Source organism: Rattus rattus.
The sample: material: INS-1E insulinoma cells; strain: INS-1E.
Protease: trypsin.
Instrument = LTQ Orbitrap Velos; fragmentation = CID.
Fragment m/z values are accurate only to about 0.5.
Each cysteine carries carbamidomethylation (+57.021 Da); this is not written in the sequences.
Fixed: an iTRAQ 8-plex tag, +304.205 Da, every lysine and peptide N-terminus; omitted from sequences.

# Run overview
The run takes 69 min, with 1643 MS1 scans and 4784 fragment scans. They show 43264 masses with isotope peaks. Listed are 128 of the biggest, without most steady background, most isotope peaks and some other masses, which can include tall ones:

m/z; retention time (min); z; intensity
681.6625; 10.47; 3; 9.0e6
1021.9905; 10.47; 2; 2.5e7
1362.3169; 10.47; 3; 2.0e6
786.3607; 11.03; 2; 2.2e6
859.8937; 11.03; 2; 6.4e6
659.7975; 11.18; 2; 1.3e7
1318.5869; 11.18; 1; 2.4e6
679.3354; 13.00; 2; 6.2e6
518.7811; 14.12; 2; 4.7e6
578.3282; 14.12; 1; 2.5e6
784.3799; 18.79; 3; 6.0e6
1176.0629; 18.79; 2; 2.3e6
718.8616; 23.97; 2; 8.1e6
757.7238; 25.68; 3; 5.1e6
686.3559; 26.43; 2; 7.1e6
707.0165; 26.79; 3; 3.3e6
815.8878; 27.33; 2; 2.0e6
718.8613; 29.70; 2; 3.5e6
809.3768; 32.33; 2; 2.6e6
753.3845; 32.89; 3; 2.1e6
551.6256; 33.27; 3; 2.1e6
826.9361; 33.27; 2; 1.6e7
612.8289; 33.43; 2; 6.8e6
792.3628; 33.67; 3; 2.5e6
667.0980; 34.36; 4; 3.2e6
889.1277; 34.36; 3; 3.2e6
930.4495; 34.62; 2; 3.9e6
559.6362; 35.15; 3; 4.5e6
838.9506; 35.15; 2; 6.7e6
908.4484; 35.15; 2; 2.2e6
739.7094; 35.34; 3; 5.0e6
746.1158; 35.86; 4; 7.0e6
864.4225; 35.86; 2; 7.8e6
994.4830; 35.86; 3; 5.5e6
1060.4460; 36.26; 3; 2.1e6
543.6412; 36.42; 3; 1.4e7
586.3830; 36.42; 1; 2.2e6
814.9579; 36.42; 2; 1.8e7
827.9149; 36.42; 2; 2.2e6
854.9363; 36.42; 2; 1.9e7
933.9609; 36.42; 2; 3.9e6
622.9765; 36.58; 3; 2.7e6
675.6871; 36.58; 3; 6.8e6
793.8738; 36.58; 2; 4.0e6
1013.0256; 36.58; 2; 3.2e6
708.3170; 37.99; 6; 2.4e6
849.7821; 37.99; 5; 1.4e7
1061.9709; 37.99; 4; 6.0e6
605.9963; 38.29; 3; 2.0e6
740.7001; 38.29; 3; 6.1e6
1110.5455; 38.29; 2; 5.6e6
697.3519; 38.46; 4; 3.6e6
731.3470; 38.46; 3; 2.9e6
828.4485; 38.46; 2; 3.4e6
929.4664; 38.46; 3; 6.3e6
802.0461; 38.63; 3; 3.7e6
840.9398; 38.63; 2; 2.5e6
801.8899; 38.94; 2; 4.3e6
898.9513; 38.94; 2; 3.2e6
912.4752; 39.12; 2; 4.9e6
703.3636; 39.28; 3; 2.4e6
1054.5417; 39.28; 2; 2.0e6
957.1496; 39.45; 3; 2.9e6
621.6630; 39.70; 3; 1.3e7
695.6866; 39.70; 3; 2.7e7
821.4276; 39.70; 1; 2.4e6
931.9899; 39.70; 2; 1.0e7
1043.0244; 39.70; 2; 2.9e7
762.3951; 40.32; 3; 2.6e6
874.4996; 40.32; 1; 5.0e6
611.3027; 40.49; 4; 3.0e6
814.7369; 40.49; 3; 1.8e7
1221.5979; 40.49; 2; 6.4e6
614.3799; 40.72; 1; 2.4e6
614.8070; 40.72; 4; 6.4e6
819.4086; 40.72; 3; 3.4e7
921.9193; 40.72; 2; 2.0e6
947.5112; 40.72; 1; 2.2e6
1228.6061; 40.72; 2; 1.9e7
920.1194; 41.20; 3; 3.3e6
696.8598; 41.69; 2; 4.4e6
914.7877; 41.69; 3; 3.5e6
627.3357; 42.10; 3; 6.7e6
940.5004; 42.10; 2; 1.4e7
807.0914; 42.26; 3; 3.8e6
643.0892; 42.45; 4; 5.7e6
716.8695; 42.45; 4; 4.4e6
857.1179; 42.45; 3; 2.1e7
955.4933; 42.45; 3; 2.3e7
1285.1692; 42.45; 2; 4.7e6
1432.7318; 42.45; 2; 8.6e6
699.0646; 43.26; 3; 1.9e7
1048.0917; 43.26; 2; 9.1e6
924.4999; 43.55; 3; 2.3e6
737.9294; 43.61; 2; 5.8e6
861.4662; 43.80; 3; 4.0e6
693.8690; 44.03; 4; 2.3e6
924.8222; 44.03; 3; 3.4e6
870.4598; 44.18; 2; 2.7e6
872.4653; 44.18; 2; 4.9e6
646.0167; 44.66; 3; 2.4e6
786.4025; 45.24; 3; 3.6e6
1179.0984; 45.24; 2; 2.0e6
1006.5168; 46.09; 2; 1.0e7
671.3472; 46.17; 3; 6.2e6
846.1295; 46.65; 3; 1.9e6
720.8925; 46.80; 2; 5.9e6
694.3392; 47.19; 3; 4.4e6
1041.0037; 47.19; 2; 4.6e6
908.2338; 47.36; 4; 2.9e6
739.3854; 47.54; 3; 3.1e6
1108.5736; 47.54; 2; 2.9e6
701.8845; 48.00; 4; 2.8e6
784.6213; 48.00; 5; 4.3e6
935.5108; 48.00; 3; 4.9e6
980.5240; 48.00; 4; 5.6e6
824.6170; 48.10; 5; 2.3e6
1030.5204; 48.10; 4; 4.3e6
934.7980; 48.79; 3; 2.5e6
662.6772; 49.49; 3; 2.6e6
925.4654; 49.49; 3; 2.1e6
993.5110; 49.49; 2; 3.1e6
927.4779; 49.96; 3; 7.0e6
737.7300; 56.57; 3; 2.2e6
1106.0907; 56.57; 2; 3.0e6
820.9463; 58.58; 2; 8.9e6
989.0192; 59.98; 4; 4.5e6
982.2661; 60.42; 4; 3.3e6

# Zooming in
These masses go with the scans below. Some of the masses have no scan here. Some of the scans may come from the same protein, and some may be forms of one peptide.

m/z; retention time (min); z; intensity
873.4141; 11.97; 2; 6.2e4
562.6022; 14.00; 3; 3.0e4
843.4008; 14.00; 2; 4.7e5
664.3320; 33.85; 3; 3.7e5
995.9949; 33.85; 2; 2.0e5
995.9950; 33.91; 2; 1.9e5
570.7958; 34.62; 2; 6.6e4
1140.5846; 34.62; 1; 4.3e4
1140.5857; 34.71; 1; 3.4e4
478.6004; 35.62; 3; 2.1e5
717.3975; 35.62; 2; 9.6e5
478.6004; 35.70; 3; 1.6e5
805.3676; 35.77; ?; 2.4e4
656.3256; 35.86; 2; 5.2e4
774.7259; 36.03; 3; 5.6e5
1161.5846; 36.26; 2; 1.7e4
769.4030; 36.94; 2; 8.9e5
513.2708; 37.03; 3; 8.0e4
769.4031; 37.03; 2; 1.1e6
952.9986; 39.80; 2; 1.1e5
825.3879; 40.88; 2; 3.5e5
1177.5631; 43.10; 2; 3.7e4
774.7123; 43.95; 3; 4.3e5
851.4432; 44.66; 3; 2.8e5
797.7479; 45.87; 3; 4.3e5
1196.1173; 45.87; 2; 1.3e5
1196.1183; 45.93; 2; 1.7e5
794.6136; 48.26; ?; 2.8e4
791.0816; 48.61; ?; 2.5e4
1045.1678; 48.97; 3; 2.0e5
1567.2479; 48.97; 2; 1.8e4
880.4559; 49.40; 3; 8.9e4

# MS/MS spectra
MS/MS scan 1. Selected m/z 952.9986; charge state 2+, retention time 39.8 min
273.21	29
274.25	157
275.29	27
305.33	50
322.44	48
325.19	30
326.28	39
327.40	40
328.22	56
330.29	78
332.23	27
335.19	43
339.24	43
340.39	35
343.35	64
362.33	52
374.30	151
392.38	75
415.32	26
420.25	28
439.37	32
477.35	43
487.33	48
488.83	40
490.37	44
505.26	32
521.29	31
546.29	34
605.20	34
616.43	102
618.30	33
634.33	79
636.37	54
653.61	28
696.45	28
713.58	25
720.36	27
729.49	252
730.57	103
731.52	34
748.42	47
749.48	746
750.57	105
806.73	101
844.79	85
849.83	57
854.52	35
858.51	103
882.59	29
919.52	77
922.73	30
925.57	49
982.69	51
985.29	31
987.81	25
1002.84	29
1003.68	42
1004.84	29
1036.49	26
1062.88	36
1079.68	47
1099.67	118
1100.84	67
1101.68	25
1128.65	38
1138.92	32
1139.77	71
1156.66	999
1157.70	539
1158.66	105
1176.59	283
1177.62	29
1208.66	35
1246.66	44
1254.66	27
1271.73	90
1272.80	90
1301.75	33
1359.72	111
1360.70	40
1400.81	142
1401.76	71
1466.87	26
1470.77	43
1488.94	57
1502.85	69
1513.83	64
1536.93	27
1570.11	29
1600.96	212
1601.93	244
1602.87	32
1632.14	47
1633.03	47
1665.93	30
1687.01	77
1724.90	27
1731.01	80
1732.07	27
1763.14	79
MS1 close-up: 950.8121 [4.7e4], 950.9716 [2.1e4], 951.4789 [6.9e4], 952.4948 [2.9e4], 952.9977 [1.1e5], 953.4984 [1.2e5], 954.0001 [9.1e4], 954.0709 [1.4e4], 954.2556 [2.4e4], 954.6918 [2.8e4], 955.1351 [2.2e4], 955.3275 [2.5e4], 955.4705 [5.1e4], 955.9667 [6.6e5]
Matched peaks: y_2 274.25 | b_1 392.38 | a_2 477.35 | b_2-H2O 487.33 | y_5 or b_3-H2O 616.43 | y_12++ 636.37 | y_6 729.49 | y_6 isotope 730.57 | b_4 749.48 | b_4 isotope 750.57 | y_10 1099.67 | y_10 isotope 1100.84 | y_11 1156.66 | y_11 isotope 1157.70 | b_9 1176.59 | b_9 isotope 1177.62 | y_12-NH3 1254.66 | y_12 1271.73 | y_12 isotope 1272.80 | y_13 1400.81 | y_13 isotope 1401.76 | b_12 1502.85 | y_14 1513.83 | b_14 1731.01 | b_14 isotope 1732.07
Best candidate: SIEDGPSADIVNEVR
Confidence in the match: near certain, 99%
Source protein: AT hook containing transcription factor 1 (Ahctf1, A0A0G2K160, Rattus norvegicus)

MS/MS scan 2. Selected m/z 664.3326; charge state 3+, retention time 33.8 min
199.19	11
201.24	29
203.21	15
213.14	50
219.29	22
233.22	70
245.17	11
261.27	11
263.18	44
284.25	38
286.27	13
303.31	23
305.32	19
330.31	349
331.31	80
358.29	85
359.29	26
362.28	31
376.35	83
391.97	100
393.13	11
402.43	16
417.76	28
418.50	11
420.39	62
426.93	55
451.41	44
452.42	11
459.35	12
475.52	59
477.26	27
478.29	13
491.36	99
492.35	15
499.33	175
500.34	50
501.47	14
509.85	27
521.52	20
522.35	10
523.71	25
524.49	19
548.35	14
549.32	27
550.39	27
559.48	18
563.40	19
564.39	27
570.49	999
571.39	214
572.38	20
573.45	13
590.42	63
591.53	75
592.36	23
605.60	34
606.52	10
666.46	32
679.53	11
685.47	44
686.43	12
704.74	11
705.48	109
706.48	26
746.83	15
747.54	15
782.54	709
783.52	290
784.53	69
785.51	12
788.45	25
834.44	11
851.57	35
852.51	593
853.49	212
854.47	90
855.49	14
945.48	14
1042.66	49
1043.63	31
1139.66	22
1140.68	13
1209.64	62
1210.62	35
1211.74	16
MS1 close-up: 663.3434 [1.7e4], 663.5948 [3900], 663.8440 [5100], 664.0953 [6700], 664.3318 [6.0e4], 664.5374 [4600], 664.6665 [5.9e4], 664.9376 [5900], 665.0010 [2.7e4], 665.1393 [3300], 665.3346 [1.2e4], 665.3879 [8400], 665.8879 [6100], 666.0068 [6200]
Matched peaks: y_2 303.31 | b_1 376.35 | y_7++ 391.97 | b_2 491.36 | b_2 isotope 492.35 | y_4 499.33 | y_4 isotope 500.34 | y_5 or y_10++ 570.49 | b_3 590.42 | b_8++ 605.60 | y_6 685.47 | y_6 isotope 686.43 | b_4 705.48 | b_4 isotope 706.48 | y_7 782.54 | y_7 isotope 783.52 | b_5 852.51 | b_5 isotope 853.49 | y_9 1042.66 | y_9 isotope 1043.63 | y_10 1139.66 | y_10 isotope 1140.68 | b_8 1209.64 | b_8 isotope 1210.62
Best candidate: ADVDM[Oxidation]PPYPDAPVQR
Confidence in the match: near certain, 99%
Source protein: Tudor domain-containing protein 7 (Tdrd7, Q9R1R4, Rattus norvegicus)

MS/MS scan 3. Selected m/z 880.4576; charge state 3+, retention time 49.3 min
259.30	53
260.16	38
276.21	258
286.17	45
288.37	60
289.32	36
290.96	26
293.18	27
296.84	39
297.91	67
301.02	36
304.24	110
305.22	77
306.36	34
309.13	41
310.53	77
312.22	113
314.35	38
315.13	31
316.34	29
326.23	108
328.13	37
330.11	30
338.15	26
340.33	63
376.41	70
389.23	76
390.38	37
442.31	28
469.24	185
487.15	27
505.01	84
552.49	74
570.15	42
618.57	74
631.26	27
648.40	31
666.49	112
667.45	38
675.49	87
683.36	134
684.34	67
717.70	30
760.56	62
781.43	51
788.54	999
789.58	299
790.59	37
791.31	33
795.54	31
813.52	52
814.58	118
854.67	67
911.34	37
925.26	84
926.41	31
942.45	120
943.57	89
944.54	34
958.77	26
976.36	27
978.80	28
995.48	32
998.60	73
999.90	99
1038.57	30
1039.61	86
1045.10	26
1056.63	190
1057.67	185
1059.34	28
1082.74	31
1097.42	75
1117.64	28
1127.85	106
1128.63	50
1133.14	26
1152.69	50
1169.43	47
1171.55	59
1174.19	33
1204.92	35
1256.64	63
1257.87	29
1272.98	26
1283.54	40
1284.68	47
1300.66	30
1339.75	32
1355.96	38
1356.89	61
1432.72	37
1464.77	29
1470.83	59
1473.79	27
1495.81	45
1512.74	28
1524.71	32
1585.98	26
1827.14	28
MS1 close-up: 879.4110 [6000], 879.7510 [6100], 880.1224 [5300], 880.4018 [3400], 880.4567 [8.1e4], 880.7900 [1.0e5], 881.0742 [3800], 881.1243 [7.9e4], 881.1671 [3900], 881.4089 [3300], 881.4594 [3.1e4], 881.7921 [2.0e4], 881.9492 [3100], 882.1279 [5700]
Matched peaks: y_2 276.21 | b_1 376.41 | y_3 389.23 | y_4 552.49 | b_3 618.57 | y_5-H2O 648.40 | y_5 666.49 | y_5 isotope 667.45 | b_4 675.49 | y_11-H2O++ 683.36 | b_5 788.54 | b_5 isotope 789.58 | y_6-H2O 795.54 | y_6 813.52 | y_7 942.45 | y_7 isotope 943.57 | b_7 998.60 | y_8-H2O 1038.57 | y_8-NH3 1039.61 | y_8 1056.63 | b_8 1127.85 | b_9 1256.64 | y_10 1284.68 | b_10 1355.96 | b_11 1470.83 | y_12 1512.74 | b_14 1827.14
Best candidate: AELGIPLEEVDLNEM[Oxidation]NYLTR
Confidence in the match: near certain, 99%
Source protein: Isopentenyl-diphosphate Delta-isomerase 1 (Idi1, O35760, Rattus norvegicus)

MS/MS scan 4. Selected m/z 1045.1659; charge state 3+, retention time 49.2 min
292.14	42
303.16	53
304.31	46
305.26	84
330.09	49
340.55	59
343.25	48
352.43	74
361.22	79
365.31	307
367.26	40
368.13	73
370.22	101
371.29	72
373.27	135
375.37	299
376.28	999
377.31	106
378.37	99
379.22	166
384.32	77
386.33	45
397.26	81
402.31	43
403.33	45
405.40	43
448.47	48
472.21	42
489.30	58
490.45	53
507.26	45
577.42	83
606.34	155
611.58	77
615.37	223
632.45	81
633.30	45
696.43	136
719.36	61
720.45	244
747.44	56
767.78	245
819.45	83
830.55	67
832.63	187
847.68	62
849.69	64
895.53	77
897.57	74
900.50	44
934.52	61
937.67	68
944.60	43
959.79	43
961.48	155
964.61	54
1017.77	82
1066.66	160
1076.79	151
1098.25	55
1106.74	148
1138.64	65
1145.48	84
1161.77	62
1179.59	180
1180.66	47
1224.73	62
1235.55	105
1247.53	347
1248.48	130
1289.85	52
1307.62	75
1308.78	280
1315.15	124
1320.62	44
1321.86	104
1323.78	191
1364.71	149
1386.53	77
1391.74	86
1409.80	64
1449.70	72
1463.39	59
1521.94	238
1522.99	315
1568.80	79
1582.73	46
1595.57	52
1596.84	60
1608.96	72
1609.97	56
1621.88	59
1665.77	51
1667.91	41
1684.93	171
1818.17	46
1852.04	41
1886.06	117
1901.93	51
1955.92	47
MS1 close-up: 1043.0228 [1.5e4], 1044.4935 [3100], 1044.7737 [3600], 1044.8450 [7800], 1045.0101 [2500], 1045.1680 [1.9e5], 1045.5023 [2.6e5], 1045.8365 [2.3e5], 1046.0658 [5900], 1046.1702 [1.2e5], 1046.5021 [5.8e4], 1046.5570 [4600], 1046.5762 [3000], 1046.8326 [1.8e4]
Matched peaks: y_3-H2O 384.32 | y_3 402.31 | a_1 405.40 | y_4 489.30 | b_3-H2O 615.37 | y_6 719.36 | b_4 720.45 | b_5-H2O 830.55 | y_7 832.63 | y_8-NH3 944.60 | y_8 961.48 | b_6 1066.66 | y_9 1076.79 | y_10-H2O 1145.48 | b_7-H2O 1161.77 | b_7 1179.59 | b_7 isotope 1180.66 | b_8-H2O 1289.85 | b_8 1307.62 | y_12 1321.86 | b_9-NH3 1391.74 | b_10 1521.94 | b_11 1608.96 | b_11 isotope 1609.97
Best candidate: QTVSQW[Dioxidation]LQTLSGM[Oxidation]SASDELDDSQVR
Confidence in the match: very likely, 90%
Source protein: Vacuolar protein sorting-associated protein 28 homolog (Vps28, B5DEN9, Rattus norvegicus)

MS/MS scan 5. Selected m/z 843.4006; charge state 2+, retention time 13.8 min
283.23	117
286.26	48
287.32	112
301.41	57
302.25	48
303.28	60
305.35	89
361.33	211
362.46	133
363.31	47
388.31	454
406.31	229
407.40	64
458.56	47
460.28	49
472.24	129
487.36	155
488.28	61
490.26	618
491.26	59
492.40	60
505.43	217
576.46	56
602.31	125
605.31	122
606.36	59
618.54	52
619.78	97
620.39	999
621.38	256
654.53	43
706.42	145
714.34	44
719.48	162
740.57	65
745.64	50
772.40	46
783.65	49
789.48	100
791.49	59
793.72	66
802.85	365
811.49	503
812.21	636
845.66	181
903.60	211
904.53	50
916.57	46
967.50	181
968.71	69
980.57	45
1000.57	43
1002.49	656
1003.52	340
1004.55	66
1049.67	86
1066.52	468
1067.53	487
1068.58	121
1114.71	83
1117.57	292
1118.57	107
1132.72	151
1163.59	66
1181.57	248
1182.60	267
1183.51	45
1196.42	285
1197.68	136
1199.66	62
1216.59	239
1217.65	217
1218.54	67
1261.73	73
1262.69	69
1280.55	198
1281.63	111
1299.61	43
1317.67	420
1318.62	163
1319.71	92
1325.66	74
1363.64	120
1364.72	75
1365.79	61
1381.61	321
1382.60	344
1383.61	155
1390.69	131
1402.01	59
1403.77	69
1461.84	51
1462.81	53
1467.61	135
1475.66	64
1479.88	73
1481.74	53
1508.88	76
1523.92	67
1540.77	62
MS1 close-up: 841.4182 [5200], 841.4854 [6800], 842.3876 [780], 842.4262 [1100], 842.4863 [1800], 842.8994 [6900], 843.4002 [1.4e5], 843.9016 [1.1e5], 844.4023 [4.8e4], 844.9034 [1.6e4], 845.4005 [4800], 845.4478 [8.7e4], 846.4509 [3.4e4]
Matched peaks: y_3 361.33 | b_1 406.31 | b_1 isotope 407.40 | y_4-H2O 472.24 | b_2-H2O 487.36 | b_2-H2O isotope 488.28 | y_4 490.26 | y_4 isotope 491.26 | b_2 505.43 | b_3-H2O 602.31 | y_5 605.31 | y_5 isotope 606.36 | b_3 620.39 | b_3 isotope 621.38 | y_6 706.42 | b_4 719.48 | y_8 967.50 | b_6 980.57 | y_9 1066.52 | y_10-H2O 1163.59 | y_10 1181.57 | y_11 1280.55 | y_11 isotope 1281.63 | b_9 1325.66
Best candidate: TVDVNM[Oxidation]TDEEGR
Confidence in the match: near certain, 99%
Source protein: Acyl-CoA-binding domain-containing protein 6 (Acbd6, Q5RJK8, Rattus norvegicus)

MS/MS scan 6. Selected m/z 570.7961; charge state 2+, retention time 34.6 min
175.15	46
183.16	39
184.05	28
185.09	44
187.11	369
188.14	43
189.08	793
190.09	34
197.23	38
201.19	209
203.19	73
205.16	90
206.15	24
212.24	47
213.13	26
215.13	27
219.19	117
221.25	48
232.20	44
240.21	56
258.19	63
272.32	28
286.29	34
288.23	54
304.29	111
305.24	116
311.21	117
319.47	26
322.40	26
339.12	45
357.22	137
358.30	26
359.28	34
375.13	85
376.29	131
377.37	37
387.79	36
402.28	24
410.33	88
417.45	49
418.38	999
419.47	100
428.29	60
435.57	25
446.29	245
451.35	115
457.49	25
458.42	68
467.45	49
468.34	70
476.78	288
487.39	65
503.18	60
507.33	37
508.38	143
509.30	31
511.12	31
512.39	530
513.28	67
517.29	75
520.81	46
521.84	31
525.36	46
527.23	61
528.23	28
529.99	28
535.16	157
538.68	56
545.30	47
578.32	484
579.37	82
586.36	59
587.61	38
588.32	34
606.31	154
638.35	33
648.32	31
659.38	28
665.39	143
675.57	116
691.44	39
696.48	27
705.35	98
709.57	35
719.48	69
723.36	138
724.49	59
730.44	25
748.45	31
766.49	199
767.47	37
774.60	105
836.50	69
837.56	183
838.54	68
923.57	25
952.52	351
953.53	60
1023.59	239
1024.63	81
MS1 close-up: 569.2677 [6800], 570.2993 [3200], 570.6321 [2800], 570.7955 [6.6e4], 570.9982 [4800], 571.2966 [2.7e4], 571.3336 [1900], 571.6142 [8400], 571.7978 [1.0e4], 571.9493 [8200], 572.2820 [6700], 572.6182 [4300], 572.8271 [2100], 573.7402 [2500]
Matched peaks: y_2 189.08 | y_3 304.29 | y_4-H2O 357.22 | y_4-H2O isotope 358.30 | y_4 375.13 | b_1 418.38 | b_1 isotope 419.47 | y_6-H2O 545.30 | b_2 578.32 | b_2 isotope 579.37 | b_3 665.39 | y_7-H2O 705.35 | y_7 723.36 | y_7 isotope 724.49 | b_4-H2O 748.45 | b_4 766.49 | b_4 isotope 767.47 | b_5 837.56 | b_5 isotope 838.54 | b_6 952.52 | b_6 isotope 953.53 | b_7 1023.59 | b_7 isotope 1024.63
Best candidate: LCSTADAV
Confidence in the match: near certain, 99%
Source protein: Splicing regulatory glutamine/lysine-rich protein 1 (Srek1, Q9JKL7, Rattus norvegicus)

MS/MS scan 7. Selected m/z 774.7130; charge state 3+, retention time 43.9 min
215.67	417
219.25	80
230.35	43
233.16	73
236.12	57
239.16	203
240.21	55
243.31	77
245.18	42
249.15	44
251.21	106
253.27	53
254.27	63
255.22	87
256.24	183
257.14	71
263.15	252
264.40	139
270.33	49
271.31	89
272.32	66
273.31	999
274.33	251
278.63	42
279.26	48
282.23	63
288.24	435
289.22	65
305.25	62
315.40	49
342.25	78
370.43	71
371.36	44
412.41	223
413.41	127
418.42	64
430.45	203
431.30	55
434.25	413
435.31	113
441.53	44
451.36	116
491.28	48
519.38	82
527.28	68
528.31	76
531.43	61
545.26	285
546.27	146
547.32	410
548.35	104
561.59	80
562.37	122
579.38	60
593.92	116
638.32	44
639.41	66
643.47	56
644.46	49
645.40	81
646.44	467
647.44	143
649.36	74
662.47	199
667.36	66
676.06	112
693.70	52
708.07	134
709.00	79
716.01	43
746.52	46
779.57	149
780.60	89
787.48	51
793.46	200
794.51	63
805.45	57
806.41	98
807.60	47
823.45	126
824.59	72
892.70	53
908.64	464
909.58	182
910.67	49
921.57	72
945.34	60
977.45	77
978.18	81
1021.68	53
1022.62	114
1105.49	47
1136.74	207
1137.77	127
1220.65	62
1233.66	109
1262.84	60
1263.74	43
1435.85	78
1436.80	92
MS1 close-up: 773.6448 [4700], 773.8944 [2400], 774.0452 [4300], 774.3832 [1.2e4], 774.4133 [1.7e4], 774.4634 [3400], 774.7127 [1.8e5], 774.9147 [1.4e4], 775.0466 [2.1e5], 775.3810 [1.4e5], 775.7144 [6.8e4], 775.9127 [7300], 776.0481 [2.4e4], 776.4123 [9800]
Matched peaks: y_3++ 215.67 | y_4++ 273.31 | y_6++ or y_3-H2O 412.41 | y_3 430.45 | y_3 isotope 431.30 | b_1 434.25 | b_1 isotope 435.31 | a_2 519.38 | y_4-H2O 527.28 | y_4-NH3 528.31 | y_4 545.26 | b_2 547.32 | b_2 isotope 548.35 | y_9++ 593.92 | b_3 646.44 | b_3 isotope 647.44 | y_11++ 708.07 | b_4 793.46 | b_4 isotope 794.51 | y_6-H2O 805.45 | y_6-NH3 806.41 | y_6-NH3 isotope 807.60 | y_6 823.45 | y_6 isotope 824.59 | b_5 908.64 | b_5 isotope 909.58 | b_6 1021.68 | b_7 1136.74 | b_7 isotope 1137.77
Best candidate: ELVFDIDM[Oxidation]TDYDDVRR
Confidence in the match: near certain, 99%
Source protein: DNA primase (Prim1, A0A8I6AML7, Rattus norvegicus)

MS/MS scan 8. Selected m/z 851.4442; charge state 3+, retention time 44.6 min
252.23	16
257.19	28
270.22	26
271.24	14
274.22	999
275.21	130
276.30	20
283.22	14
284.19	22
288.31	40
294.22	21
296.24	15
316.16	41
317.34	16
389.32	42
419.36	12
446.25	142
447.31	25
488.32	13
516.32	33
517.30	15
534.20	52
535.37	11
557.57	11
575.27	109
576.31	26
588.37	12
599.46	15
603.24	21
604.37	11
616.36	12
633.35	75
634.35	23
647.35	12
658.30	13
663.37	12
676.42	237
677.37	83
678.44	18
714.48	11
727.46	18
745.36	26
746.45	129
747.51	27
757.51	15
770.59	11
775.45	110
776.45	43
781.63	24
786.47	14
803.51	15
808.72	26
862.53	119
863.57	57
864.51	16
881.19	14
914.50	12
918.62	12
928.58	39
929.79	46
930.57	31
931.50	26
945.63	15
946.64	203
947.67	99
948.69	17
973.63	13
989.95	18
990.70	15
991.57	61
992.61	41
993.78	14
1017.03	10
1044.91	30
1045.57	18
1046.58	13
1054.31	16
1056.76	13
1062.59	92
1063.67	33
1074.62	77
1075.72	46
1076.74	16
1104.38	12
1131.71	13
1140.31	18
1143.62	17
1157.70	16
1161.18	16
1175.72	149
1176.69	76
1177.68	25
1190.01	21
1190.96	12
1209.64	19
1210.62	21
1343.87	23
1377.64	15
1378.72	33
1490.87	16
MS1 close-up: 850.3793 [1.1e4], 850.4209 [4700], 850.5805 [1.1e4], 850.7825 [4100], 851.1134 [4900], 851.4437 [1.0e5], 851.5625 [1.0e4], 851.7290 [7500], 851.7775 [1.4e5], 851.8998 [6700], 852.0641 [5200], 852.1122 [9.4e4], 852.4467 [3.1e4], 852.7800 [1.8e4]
Matched peaks: y_2-NH3 257.19 | y_2 274.22 | y_5++ 288.31 | y_3 389.32 | y_4 446.25 | y_4 isotope 447.31 | b_2-H2O 516.32 | b_2-H2O isotope 517.30 | b_2 534.20 | b_2 isotope 535.37 | y_5 575.27 | y_5 isotope 576.31 | b_3 633.35 | b_3 isotope 634.35 | y_6 676.42 | y_6 isotope 677.37 | b_4 746.45 | b_4 isotope 747.51 | y_7 775.45 | y_7 isotope 776.45 | b_12++ 781.63 | y_8 862.53 | y_8 isotope 863.57 | b_6-H2O 928.58 | b_6 946.64 | b_6 isotope 947.67 | y_9 991.57 | y_9 isotope 992.61 | y_10 1062.59 | y_10 isotope 1063.67 | b_7 1074.62 | b_7 isotope 1075.72 | b_8 1175.72 | b_8 isotope 1176.69 | b_10 1343.87
Best candidate: NDVITVQTPAFAESVTEGDVR
Confidence in the match: near certain, 99%
Source protein: Dihydrolipoyllysine-residue succinyltransferase component of 2-oxoglutarate dehydrogenase complex, mitochondrial (Dlst, Q01205, Rattus norvegicus)

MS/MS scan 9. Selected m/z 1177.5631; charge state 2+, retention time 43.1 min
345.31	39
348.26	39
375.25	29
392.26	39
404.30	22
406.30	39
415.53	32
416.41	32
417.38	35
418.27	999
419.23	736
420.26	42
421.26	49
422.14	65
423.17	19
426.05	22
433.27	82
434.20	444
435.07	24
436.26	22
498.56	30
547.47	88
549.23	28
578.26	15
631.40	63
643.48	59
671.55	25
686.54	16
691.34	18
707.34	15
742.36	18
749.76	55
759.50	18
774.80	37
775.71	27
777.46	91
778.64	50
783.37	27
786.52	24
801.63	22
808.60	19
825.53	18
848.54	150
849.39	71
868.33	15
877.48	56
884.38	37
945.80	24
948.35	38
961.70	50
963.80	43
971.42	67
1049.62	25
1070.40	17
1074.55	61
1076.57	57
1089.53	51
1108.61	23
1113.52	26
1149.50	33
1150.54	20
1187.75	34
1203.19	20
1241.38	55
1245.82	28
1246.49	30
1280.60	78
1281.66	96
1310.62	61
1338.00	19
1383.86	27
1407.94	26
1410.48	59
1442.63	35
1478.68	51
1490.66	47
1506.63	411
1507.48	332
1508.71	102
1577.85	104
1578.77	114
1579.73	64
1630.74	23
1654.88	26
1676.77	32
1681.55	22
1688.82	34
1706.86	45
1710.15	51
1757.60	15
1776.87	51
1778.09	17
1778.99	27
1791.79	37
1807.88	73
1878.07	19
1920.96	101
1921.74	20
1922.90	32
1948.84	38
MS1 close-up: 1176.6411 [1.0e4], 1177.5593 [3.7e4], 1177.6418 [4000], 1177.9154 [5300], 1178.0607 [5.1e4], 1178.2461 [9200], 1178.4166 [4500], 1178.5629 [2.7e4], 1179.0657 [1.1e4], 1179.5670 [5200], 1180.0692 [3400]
Matched peaks: a_1 406.30 | b_1 434.20 | b_1 isotope 435.07 | b_2 547.47 | y_4-NH3 578.26 | y_5-NH3 707.34 | b_4-H2O 759.50 | b_4 777.46 | b_4 isotope 778.64 | b_5 848.54 | b_5 isotope 849.39 | y_6 884.38 | y_7 971.42 | b_7 1074.55 | y_9-H2O 1149.50 | b_8 1187.75 | y_10 1280.60 | b_10 1383.86 | y_12 1506.63 | y_12 isotope 1507.48 | y_13 1577.85 | y_13 isotope 1578.77 | y_14-H2O 1688.82 | y_14 1706.86 | y_15 1807.88 | y_16 1920.96
Best candidate: ELTEAPELPVSCEW[Dioxidation]DSR
Confidence in the match: likely, 80%
Other contenders: anything else (long shot, 20%)
Source protein: RNA polymerase II subunit A C-terminal domain phosphatase (Ctdp1, A0A0G2K0J7, Rattus norvegicus), if the peptide is right

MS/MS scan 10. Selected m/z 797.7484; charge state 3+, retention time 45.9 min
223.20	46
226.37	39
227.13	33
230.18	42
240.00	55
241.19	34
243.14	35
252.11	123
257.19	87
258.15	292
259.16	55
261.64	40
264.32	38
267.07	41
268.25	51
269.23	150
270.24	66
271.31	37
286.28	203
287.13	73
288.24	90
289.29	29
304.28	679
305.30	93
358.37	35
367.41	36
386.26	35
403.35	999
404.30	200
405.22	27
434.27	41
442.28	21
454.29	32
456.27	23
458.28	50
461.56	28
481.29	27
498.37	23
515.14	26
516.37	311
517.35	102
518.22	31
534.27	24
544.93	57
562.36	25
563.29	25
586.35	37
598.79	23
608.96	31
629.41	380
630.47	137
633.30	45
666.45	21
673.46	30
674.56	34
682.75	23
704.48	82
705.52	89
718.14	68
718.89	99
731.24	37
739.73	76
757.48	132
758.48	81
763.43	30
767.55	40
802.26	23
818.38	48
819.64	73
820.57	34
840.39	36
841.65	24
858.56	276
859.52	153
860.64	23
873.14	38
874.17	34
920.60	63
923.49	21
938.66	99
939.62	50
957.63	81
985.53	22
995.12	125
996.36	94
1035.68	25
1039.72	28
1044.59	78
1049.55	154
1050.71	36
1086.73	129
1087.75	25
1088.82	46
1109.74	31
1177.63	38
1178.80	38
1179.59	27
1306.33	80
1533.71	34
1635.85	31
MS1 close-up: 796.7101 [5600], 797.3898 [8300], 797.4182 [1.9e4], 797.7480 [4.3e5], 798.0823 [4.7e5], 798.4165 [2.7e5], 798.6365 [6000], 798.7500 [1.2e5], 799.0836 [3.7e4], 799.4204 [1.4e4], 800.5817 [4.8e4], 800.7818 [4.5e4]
Matched peaks: y_2-H2O 286.28 | y_2 304.28 | y_3-NH3 386.26 | y_3 403.35 | y_3 isotope 404.30 | b_1 434.27 | y_4-H2O 498.37 | y_4 516.37 | y_4 isotope 517.35 | b_2 562.36 | y_5 629.41 | y_5 isotope 630.47 | b_4 704.48 | y_6 757.48 | y_6 isotope 758.48 | b_12++ 767.55 | y_7 858.56 | y_7 isotope 859.52 | b_6 920.60 | b_15++ 938.66 | y_8 957.63 | b_16++ 995.12 | b_17++ 1044.59 | b_7 1049.55 | b_7 isotope 1050.71 | y_9 1086.73 | y_9 isotope 1087.75 | b_9 1177.63 | b_12 1533.71
Best candidate: EQAADTEGAQEVTQLLVER
Confidence in the match: near certain, 99%
Source protein: AP-3 complex subunit delta-1 (Ap3d1, F7F0K5, Rattus norvegicus)

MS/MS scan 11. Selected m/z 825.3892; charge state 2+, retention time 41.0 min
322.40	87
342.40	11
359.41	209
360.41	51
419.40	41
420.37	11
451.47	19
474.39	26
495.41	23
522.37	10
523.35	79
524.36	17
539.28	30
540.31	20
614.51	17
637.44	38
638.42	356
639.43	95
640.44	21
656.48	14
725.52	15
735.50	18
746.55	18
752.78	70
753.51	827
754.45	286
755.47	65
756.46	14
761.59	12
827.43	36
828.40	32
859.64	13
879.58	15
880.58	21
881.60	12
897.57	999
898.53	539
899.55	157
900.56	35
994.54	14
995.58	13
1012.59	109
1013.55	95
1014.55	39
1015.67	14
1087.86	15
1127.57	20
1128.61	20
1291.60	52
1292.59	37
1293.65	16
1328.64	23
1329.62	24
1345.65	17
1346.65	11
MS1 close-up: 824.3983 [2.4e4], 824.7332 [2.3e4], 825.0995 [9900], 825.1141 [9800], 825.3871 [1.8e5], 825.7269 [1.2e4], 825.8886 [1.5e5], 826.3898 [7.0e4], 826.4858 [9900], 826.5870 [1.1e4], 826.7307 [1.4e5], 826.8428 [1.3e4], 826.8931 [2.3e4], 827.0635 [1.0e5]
Matched peaks: y_3 359.41 | y_3 isotope 360.41 | y_4 474.39 | a_1 495.41 | b_1 523.35 | b_1 isotope 524.36 | y_5 637.44 | b_2 638.42 | b_2 isotope 639.43 | b_3 753.51 | b_3 isotope 754.45 | y_7-NH3 880.58 | y_7-NH3 isotope 881.60 | y_7 897.57 | y_7 isotope 898.53 | y_8 1012.59 | b_7 1291.60 | b_7 isotope 1292.59
Best candidate: W[Dioxidation]DDPYYDIAR
Confidence in the match: very likely, 90%
Source protein: Rho GTPase activating protein 1 (Arhgap1, A0A0G2JYR5, Rattus norvegicus)

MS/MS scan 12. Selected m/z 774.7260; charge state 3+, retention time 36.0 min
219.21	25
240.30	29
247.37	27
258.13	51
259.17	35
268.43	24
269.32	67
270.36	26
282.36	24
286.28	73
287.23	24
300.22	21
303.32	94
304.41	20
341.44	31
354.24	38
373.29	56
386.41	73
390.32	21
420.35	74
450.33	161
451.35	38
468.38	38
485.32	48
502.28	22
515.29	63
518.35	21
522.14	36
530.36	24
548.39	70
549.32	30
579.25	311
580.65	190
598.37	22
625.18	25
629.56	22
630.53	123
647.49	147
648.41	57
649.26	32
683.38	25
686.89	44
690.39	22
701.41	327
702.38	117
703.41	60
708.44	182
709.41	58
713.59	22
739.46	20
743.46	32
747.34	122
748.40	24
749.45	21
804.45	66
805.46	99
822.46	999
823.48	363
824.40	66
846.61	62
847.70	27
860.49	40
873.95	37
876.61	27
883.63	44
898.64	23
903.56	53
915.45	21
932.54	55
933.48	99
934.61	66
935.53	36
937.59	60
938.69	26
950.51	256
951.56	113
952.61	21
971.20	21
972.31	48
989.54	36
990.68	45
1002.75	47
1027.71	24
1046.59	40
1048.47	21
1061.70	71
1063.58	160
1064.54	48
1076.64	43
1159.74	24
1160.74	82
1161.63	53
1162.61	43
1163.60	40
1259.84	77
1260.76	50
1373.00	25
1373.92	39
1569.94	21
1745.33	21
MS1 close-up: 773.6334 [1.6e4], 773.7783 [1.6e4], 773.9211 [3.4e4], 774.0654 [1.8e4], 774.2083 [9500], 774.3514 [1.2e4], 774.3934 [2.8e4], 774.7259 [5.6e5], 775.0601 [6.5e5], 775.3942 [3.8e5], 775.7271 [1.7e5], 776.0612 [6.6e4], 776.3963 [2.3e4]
Matched peaks: y_2-NH3 286.28 | y_2 303.32 | b_1 420.35 | y_3 450.33 | y_3 isotope 451.35 | b_3-H2O 530.36 | b_3 548.39 | b_3 isotope 549.32 | y_4 579.25 | b_10++ 580.65 | b_4-H2O 629.56 | b_11++ or b_4-NH3 630.53 | b_4 647.49 | b_4 isotope 648.41 | y_5-H2O 690.39 | y_13-H2O++ 701.41 | y_5 708.44 | y_5 isotope 709.41 | y_6-H2O 747.34 | y_7-H2O 804.45 | y_7-NH3 805.46 | y_7 822.46 | y_7 isotope 823.48 | b_6 846.61 | b_6 isotope 847.70 | b_7 903.56 | y_8-H2O 932.54 | y_8-NH3 933.48 | y_8-NH3 isotope 934.61 | y_8 950.51 | y_8 isotope 951.56 | b_8 990.68 | y_9-NH3 1046.59 | b_9 1061.70 | y_9 1063.58 | y_9 isotope 1064.54 | b_10 1160.74 | b_10 isotope 1161.63 | b_11 1259.84 | b_11 isotope 1260.76 | b_12 1373.00
Best candidate: N[Deamidated]GAVQAGSAVVLQGGEEM[Oxidation]QR
Confidence in the match: near certain, 99%
Source protein: Xaa-Pro dipeptidase (Pepd, Q5I0D7, Rattus norvegicus)

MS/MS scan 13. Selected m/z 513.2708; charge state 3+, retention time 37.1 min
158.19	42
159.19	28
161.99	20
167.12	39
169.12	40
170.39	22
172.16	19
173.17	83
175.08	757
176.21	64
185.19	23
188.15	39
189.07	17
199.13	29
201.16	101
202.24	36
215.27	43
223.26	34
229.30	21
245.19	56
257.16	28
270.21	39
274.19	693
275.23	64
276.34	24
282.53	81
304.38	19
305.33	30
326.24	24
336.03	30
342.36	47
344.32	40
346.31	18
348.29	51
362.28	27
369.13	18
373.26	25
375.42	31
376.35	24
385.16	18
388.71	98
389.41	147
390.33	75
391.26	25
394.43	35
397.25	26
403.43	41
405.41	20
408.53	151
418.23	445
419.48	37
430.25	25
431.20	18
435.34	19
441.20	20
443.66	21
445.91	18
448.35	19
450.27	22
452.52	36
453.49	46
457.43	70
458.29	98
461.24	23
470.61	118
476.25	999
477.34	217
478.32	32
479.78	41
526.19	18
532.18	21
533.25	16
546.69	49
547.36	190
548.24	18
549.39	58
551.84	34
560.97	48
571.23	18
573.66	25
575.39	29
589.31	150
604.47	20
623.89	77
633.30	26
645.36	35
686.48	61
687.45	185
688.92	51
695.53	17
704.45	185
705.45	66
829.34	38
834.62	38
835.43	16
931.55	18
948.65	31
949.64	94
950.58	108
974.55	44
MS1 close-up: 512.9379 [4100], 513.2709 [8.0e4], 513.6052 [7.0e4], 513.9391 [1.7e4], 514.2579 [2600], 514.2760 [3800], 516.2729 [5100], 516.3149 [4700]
Matched peaks: y_1 175.08 | y_2-NH3 257.16 | y_2 274.19 | y_3 389.41 | y_4-H2O 458.29 | y_4 476.25 | y_4 isotope 477.34 | b_2 547.36 | b_2 isotope 548.24 | y_5 589.31 | b_3 604.47 | b_4-H2O 687.45 | y_6 704.45 | b_6 949.64
Best candidate: LEGTEDLSDVR
Confidence in the match: near certain, 99%
Source protein: Condensin complex subunit 2 (Ncaph, A0A8I5ZVL6, Rattus norvegicus)

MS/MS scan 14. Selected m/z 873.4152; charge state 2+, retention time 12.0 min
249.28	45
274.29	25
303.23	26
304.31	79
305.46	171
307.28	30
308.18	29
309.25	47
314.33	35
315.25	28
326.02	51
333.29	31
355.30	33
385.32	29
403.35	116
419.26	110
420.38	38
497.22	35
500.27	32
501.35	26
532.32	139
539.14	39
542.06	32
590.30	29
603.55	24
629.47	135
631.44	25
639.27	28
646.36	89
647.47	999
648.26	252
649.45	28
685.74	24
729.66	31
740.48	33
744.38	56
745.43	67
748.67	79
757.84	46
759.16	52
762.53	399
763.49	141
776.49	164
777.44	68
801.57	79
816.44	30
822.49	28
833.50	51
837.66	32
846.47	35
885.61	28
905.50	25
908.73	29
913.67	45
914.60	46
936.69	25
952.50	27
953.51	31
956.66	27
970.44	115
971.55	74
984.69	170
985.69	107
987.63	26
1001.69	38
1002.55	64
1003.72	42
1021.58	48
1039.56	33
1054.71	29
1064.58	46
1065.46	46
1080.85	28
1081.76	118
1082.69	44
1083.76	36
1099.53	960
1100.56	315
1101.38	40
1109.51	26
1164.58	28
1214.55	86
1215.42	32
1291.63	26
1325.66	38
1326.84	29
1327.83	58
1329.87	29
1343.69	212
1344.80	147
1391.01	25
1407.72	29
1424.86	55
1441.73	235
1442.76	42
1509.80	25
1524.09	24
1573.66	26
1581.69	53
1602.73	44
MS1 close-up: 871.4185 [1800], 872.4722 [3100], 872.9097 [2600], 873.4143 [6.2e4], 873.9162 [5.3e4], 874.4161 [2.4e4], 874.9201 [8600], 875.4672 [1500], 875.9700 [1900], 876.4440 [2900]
Matched peaks: no assignments
Best candidate: unknown

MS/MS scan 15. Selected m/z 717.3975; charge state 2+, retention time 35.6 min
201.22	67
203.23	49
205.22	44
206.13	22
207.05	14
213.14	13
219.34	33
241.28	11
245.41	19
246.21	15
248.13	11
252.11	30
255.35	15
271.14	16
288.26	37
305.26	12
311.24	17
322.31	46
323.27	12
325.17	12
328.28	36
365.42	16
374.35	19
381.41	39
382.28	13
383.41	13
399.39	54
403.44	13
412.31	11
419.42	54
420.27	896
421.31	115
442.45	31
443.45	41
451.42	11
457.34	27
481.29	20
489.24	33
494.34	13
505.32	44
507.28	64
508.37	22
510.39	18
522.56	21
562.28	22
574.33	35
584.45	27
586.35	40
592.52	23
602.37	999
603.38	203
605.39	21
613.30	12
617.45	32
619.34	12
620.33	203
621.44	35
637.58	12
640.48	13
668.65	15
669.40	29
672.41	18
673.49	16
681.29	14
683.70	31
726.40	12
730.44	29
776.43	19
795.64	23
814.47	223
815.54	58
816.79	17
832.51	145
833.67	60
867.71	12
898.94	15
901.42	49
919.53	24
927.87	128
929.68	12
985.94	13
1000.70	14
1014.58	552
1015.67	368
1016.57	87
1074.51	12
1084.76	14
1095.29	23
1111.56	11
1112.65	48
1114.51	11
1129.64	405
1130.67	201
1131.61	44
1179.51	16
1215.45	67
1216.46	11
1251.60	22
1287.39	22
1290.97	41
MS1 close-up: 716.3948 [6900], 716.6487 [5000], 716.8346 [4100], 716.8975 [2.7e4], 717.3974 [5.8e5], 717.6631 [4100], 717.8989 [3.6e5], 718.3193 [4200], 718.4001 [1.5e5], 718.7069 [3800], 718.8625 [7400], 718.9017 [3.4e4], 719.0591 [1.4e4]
Matched peaks: y_2 288.26 | b_1 420.27 | b_1 isotope 421.31 | b_2-H2O 489.24 | b_2 507.28 | b_2 isotope 508.37 | y_5-H2O 584.45 | a_3 592.52 | y_5 602.37 | b_3 620.33 | b_3 isotope 621.44 | y_7 814.47 | b_5 832.51 | b_5 isotope 833.67 | b_6-H2O 901.42 | b_6 919.53 | y_9 1014.58 | y_9 isotope 1015.67 | b_8-NH3 1129.64 | b_8-NH3 isotope 1130.67
Best candidate: N[Deamidated]SLPDSVQIR
Confidence in the match: near certain, 98%
Source protein: Eukaryotic translation initiation factor 6 (Eif6, Q3KRD8, Rattus norvegicus)

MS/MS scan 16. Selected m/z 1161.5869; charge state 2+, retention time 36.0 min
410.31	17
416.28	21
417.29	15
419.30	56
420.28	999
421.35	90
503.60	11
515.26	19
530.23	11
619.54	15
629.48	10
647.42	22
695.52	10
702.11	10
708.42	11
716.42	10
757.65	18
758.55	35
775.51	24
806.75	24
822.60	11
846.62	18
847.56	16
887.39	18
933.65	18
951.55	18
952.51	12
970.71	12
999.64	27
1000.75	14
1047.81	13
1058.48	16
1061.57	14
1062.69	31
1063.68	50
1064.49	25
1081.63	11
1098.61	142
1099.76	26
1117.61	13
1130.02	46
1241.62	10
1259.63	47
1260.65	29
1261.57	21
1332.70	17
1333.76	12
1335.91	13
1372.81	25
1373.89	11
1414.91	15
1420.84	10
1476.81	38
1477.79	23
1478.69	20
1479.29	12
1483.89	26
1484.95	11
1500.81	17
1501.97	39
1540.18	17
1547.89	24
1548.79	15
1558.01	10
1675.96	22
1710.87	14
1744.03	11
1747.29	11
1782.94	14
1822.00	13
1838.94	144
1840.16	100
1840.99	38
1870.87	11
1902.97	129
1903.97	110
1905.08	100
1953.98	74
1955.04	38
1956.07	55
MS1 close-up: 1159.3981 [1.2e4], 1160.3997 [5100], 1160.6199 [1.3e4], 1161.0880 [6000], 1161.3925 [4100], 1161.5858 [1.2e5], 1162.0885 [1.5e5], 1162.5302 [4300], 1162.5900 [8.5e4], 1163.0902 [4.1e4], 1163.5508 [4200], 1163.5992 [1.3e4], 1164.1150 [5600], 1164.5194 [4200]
The same neutral mass as scan 12, at another charge and at about the same time. The peaks in common include that scan's b_1, b_4, b_11, b_12 and y_9.
Matched peaks: b_1 420.28 | b_1 isotope 421.35 | b_4 647.42 | b_5-NH3 758.55 | b_5 775.51 | y_9 1063.68 | y_9 isotope 1064.49 | b_11 1259.63 | b_11 isotope 1260.65 | b_12 1372.81 | b_12 isotope 1373.89 | y_14 1476.81 | y_14 isotope 1477.79 | b_13-NH3 1483.89 | b_13-NH3 isotope 1484.95 | y_15 1547.89 | y_15 isotope 1548.79 | y_16 1675.96 | y_19 1902.97 | y_19 isotope 1903.97
Best candidate: N[Deamidated]GAVQAGSAVVLQGGEEM[Oxidation]QR
Confidence in the match: likely, 70%
Other contenders: anything else (long shot, 30%)
Source protein: Xaa-Pro dipeptidase (Pepd, Q5I0D7, Rattus norvegicus), if the peptide is right

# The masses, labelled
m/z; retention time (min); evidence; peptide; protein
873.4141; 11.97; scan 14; not assigned; -
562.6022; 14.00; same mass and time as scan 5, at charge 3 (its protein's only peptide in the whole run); TVDVNM[Oxidation]TDEEGR; Acbd6 (rests on one peptide)
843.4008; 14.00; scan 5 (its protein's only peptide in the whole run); TVDVNM[Oxidation]TDEEGR; Acbd6 (rests on one peptide)
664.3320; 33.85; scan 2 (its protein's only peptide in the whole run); ADVDM[Oxidation]PPYPDAPVQR; Tdrd7 (rests on one peptide)
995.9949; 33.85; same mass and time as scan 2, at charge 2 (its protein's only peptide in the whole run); ADVDM[Oxidation]PPYPDAPVQR; Tdrd7 (rests on one peptide)
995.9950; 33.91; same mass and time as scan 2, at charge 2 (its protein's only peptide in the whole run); ADVDM[Oxidation]PPYPDAPVQR; Tdrd7 (rests on one peptide)
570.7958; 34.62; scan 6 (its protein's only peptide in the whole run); LCSTADAV; Srek1 (rests on one peptide)
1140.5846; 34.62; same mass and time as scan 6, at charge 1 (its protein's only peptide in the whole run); LCSTADAV; Srek1 (rests on one peptide)
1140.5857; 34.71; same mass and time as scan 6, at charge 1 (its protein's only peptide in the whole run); LCSTADAV; Srek1 (rests on one peptide)
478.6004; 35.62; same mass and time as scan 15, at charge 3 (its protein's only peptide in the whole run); N[Deamidated]SLPDSVQIR; Eif6 (rests on one peptide)
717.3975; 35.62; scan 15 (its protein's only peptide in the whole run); N[Deamidated]SLPDSVQIR; Eif6 (rests on one peptide)
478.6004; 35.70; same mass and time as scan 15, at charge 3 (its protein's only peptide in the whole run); N[Deamidated]SLPDSVQIR; Eif6 (rests on one peptide)
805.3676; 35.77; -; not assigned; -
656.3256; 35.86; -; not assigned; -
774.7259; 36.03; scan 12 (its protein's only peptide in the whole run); N[Deamidated]GAVQAGSAVVLQGGEEM[Oxidation]QR; Pepd (rests on one peptide)
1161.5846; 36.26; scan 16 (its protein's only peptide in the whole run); N[Deamidated]GAVQAGSAVVLQGGEEM[Oxidation]QR (uncertain); Pepd, if the peptide is right (rests on one peptide)
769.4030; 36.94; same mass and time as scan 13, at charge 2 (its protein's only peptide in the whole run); LEGTEDLSDVR; Ncaph (rests on one peptide)
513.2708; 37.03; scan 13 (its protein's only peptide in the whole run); LEGTEDLSDVR; Ncaph (rests on one peptide)
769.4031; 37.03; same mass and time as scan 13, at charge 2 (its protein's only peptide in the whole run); LEGTEDLSDVR; Ncaph (rests on one peptide)
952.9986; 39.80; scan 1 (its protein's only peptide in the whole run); SIEDGPSADIVNEVR; Ahctf1 (rests on one peptide)
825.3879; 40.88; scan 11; W[Dioxidation]DDPYYDIAR; Arhgap1
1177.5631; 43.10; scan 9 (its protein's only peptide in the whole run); ELTEAPELPVSCEW[Dioxidation]DSR (uncertain); Ctdp1, if the peptide is right (rests on one peptide)
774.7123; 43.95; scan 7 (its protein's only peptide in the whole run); ELVFDIDM[Oxidation]TDYDDVRR; Prim1 (rests on one peptide)
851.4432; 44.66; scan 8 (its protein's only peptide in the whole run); NDVITVQTPAFAESVTEGDVR; Dlst (rests on one peptide)
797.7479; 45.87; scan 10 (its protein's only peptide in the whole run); EQAADTEGAQEVTQLLVER; Ap3d1 (rests on one peptide)
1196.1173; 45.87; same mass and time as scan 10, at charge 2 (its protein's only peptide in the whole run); EQAADTEGAQEVTQLLVER; Ap3d1 (rests on one peptide)
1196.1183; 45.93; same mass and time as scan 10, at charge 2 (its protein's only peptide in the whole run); EQAADTEGAQEVTQLLVER; Ap3d1 (rests on one peptide)
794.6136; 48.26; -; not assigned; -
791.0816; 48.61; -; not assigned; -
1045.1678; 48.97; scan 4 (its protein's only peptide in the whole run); QTVSQW[Dioxidation]LQTLSGM[Oxidation]SASDELDDSQVR; Vps28 (rests on one peptide)
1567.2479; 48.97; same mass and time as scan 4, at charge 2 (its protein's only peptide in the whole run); QTVSQW[Dioxidation]LQTLSGM[Oxidation]SASDELDDSQVR; Vps28 (rests on one peptide)
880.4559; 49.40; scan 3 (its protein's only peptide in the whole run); AELGIPLEEVDLNEM[Oxidation]NYLTR; Idi1 (rests on one peptide)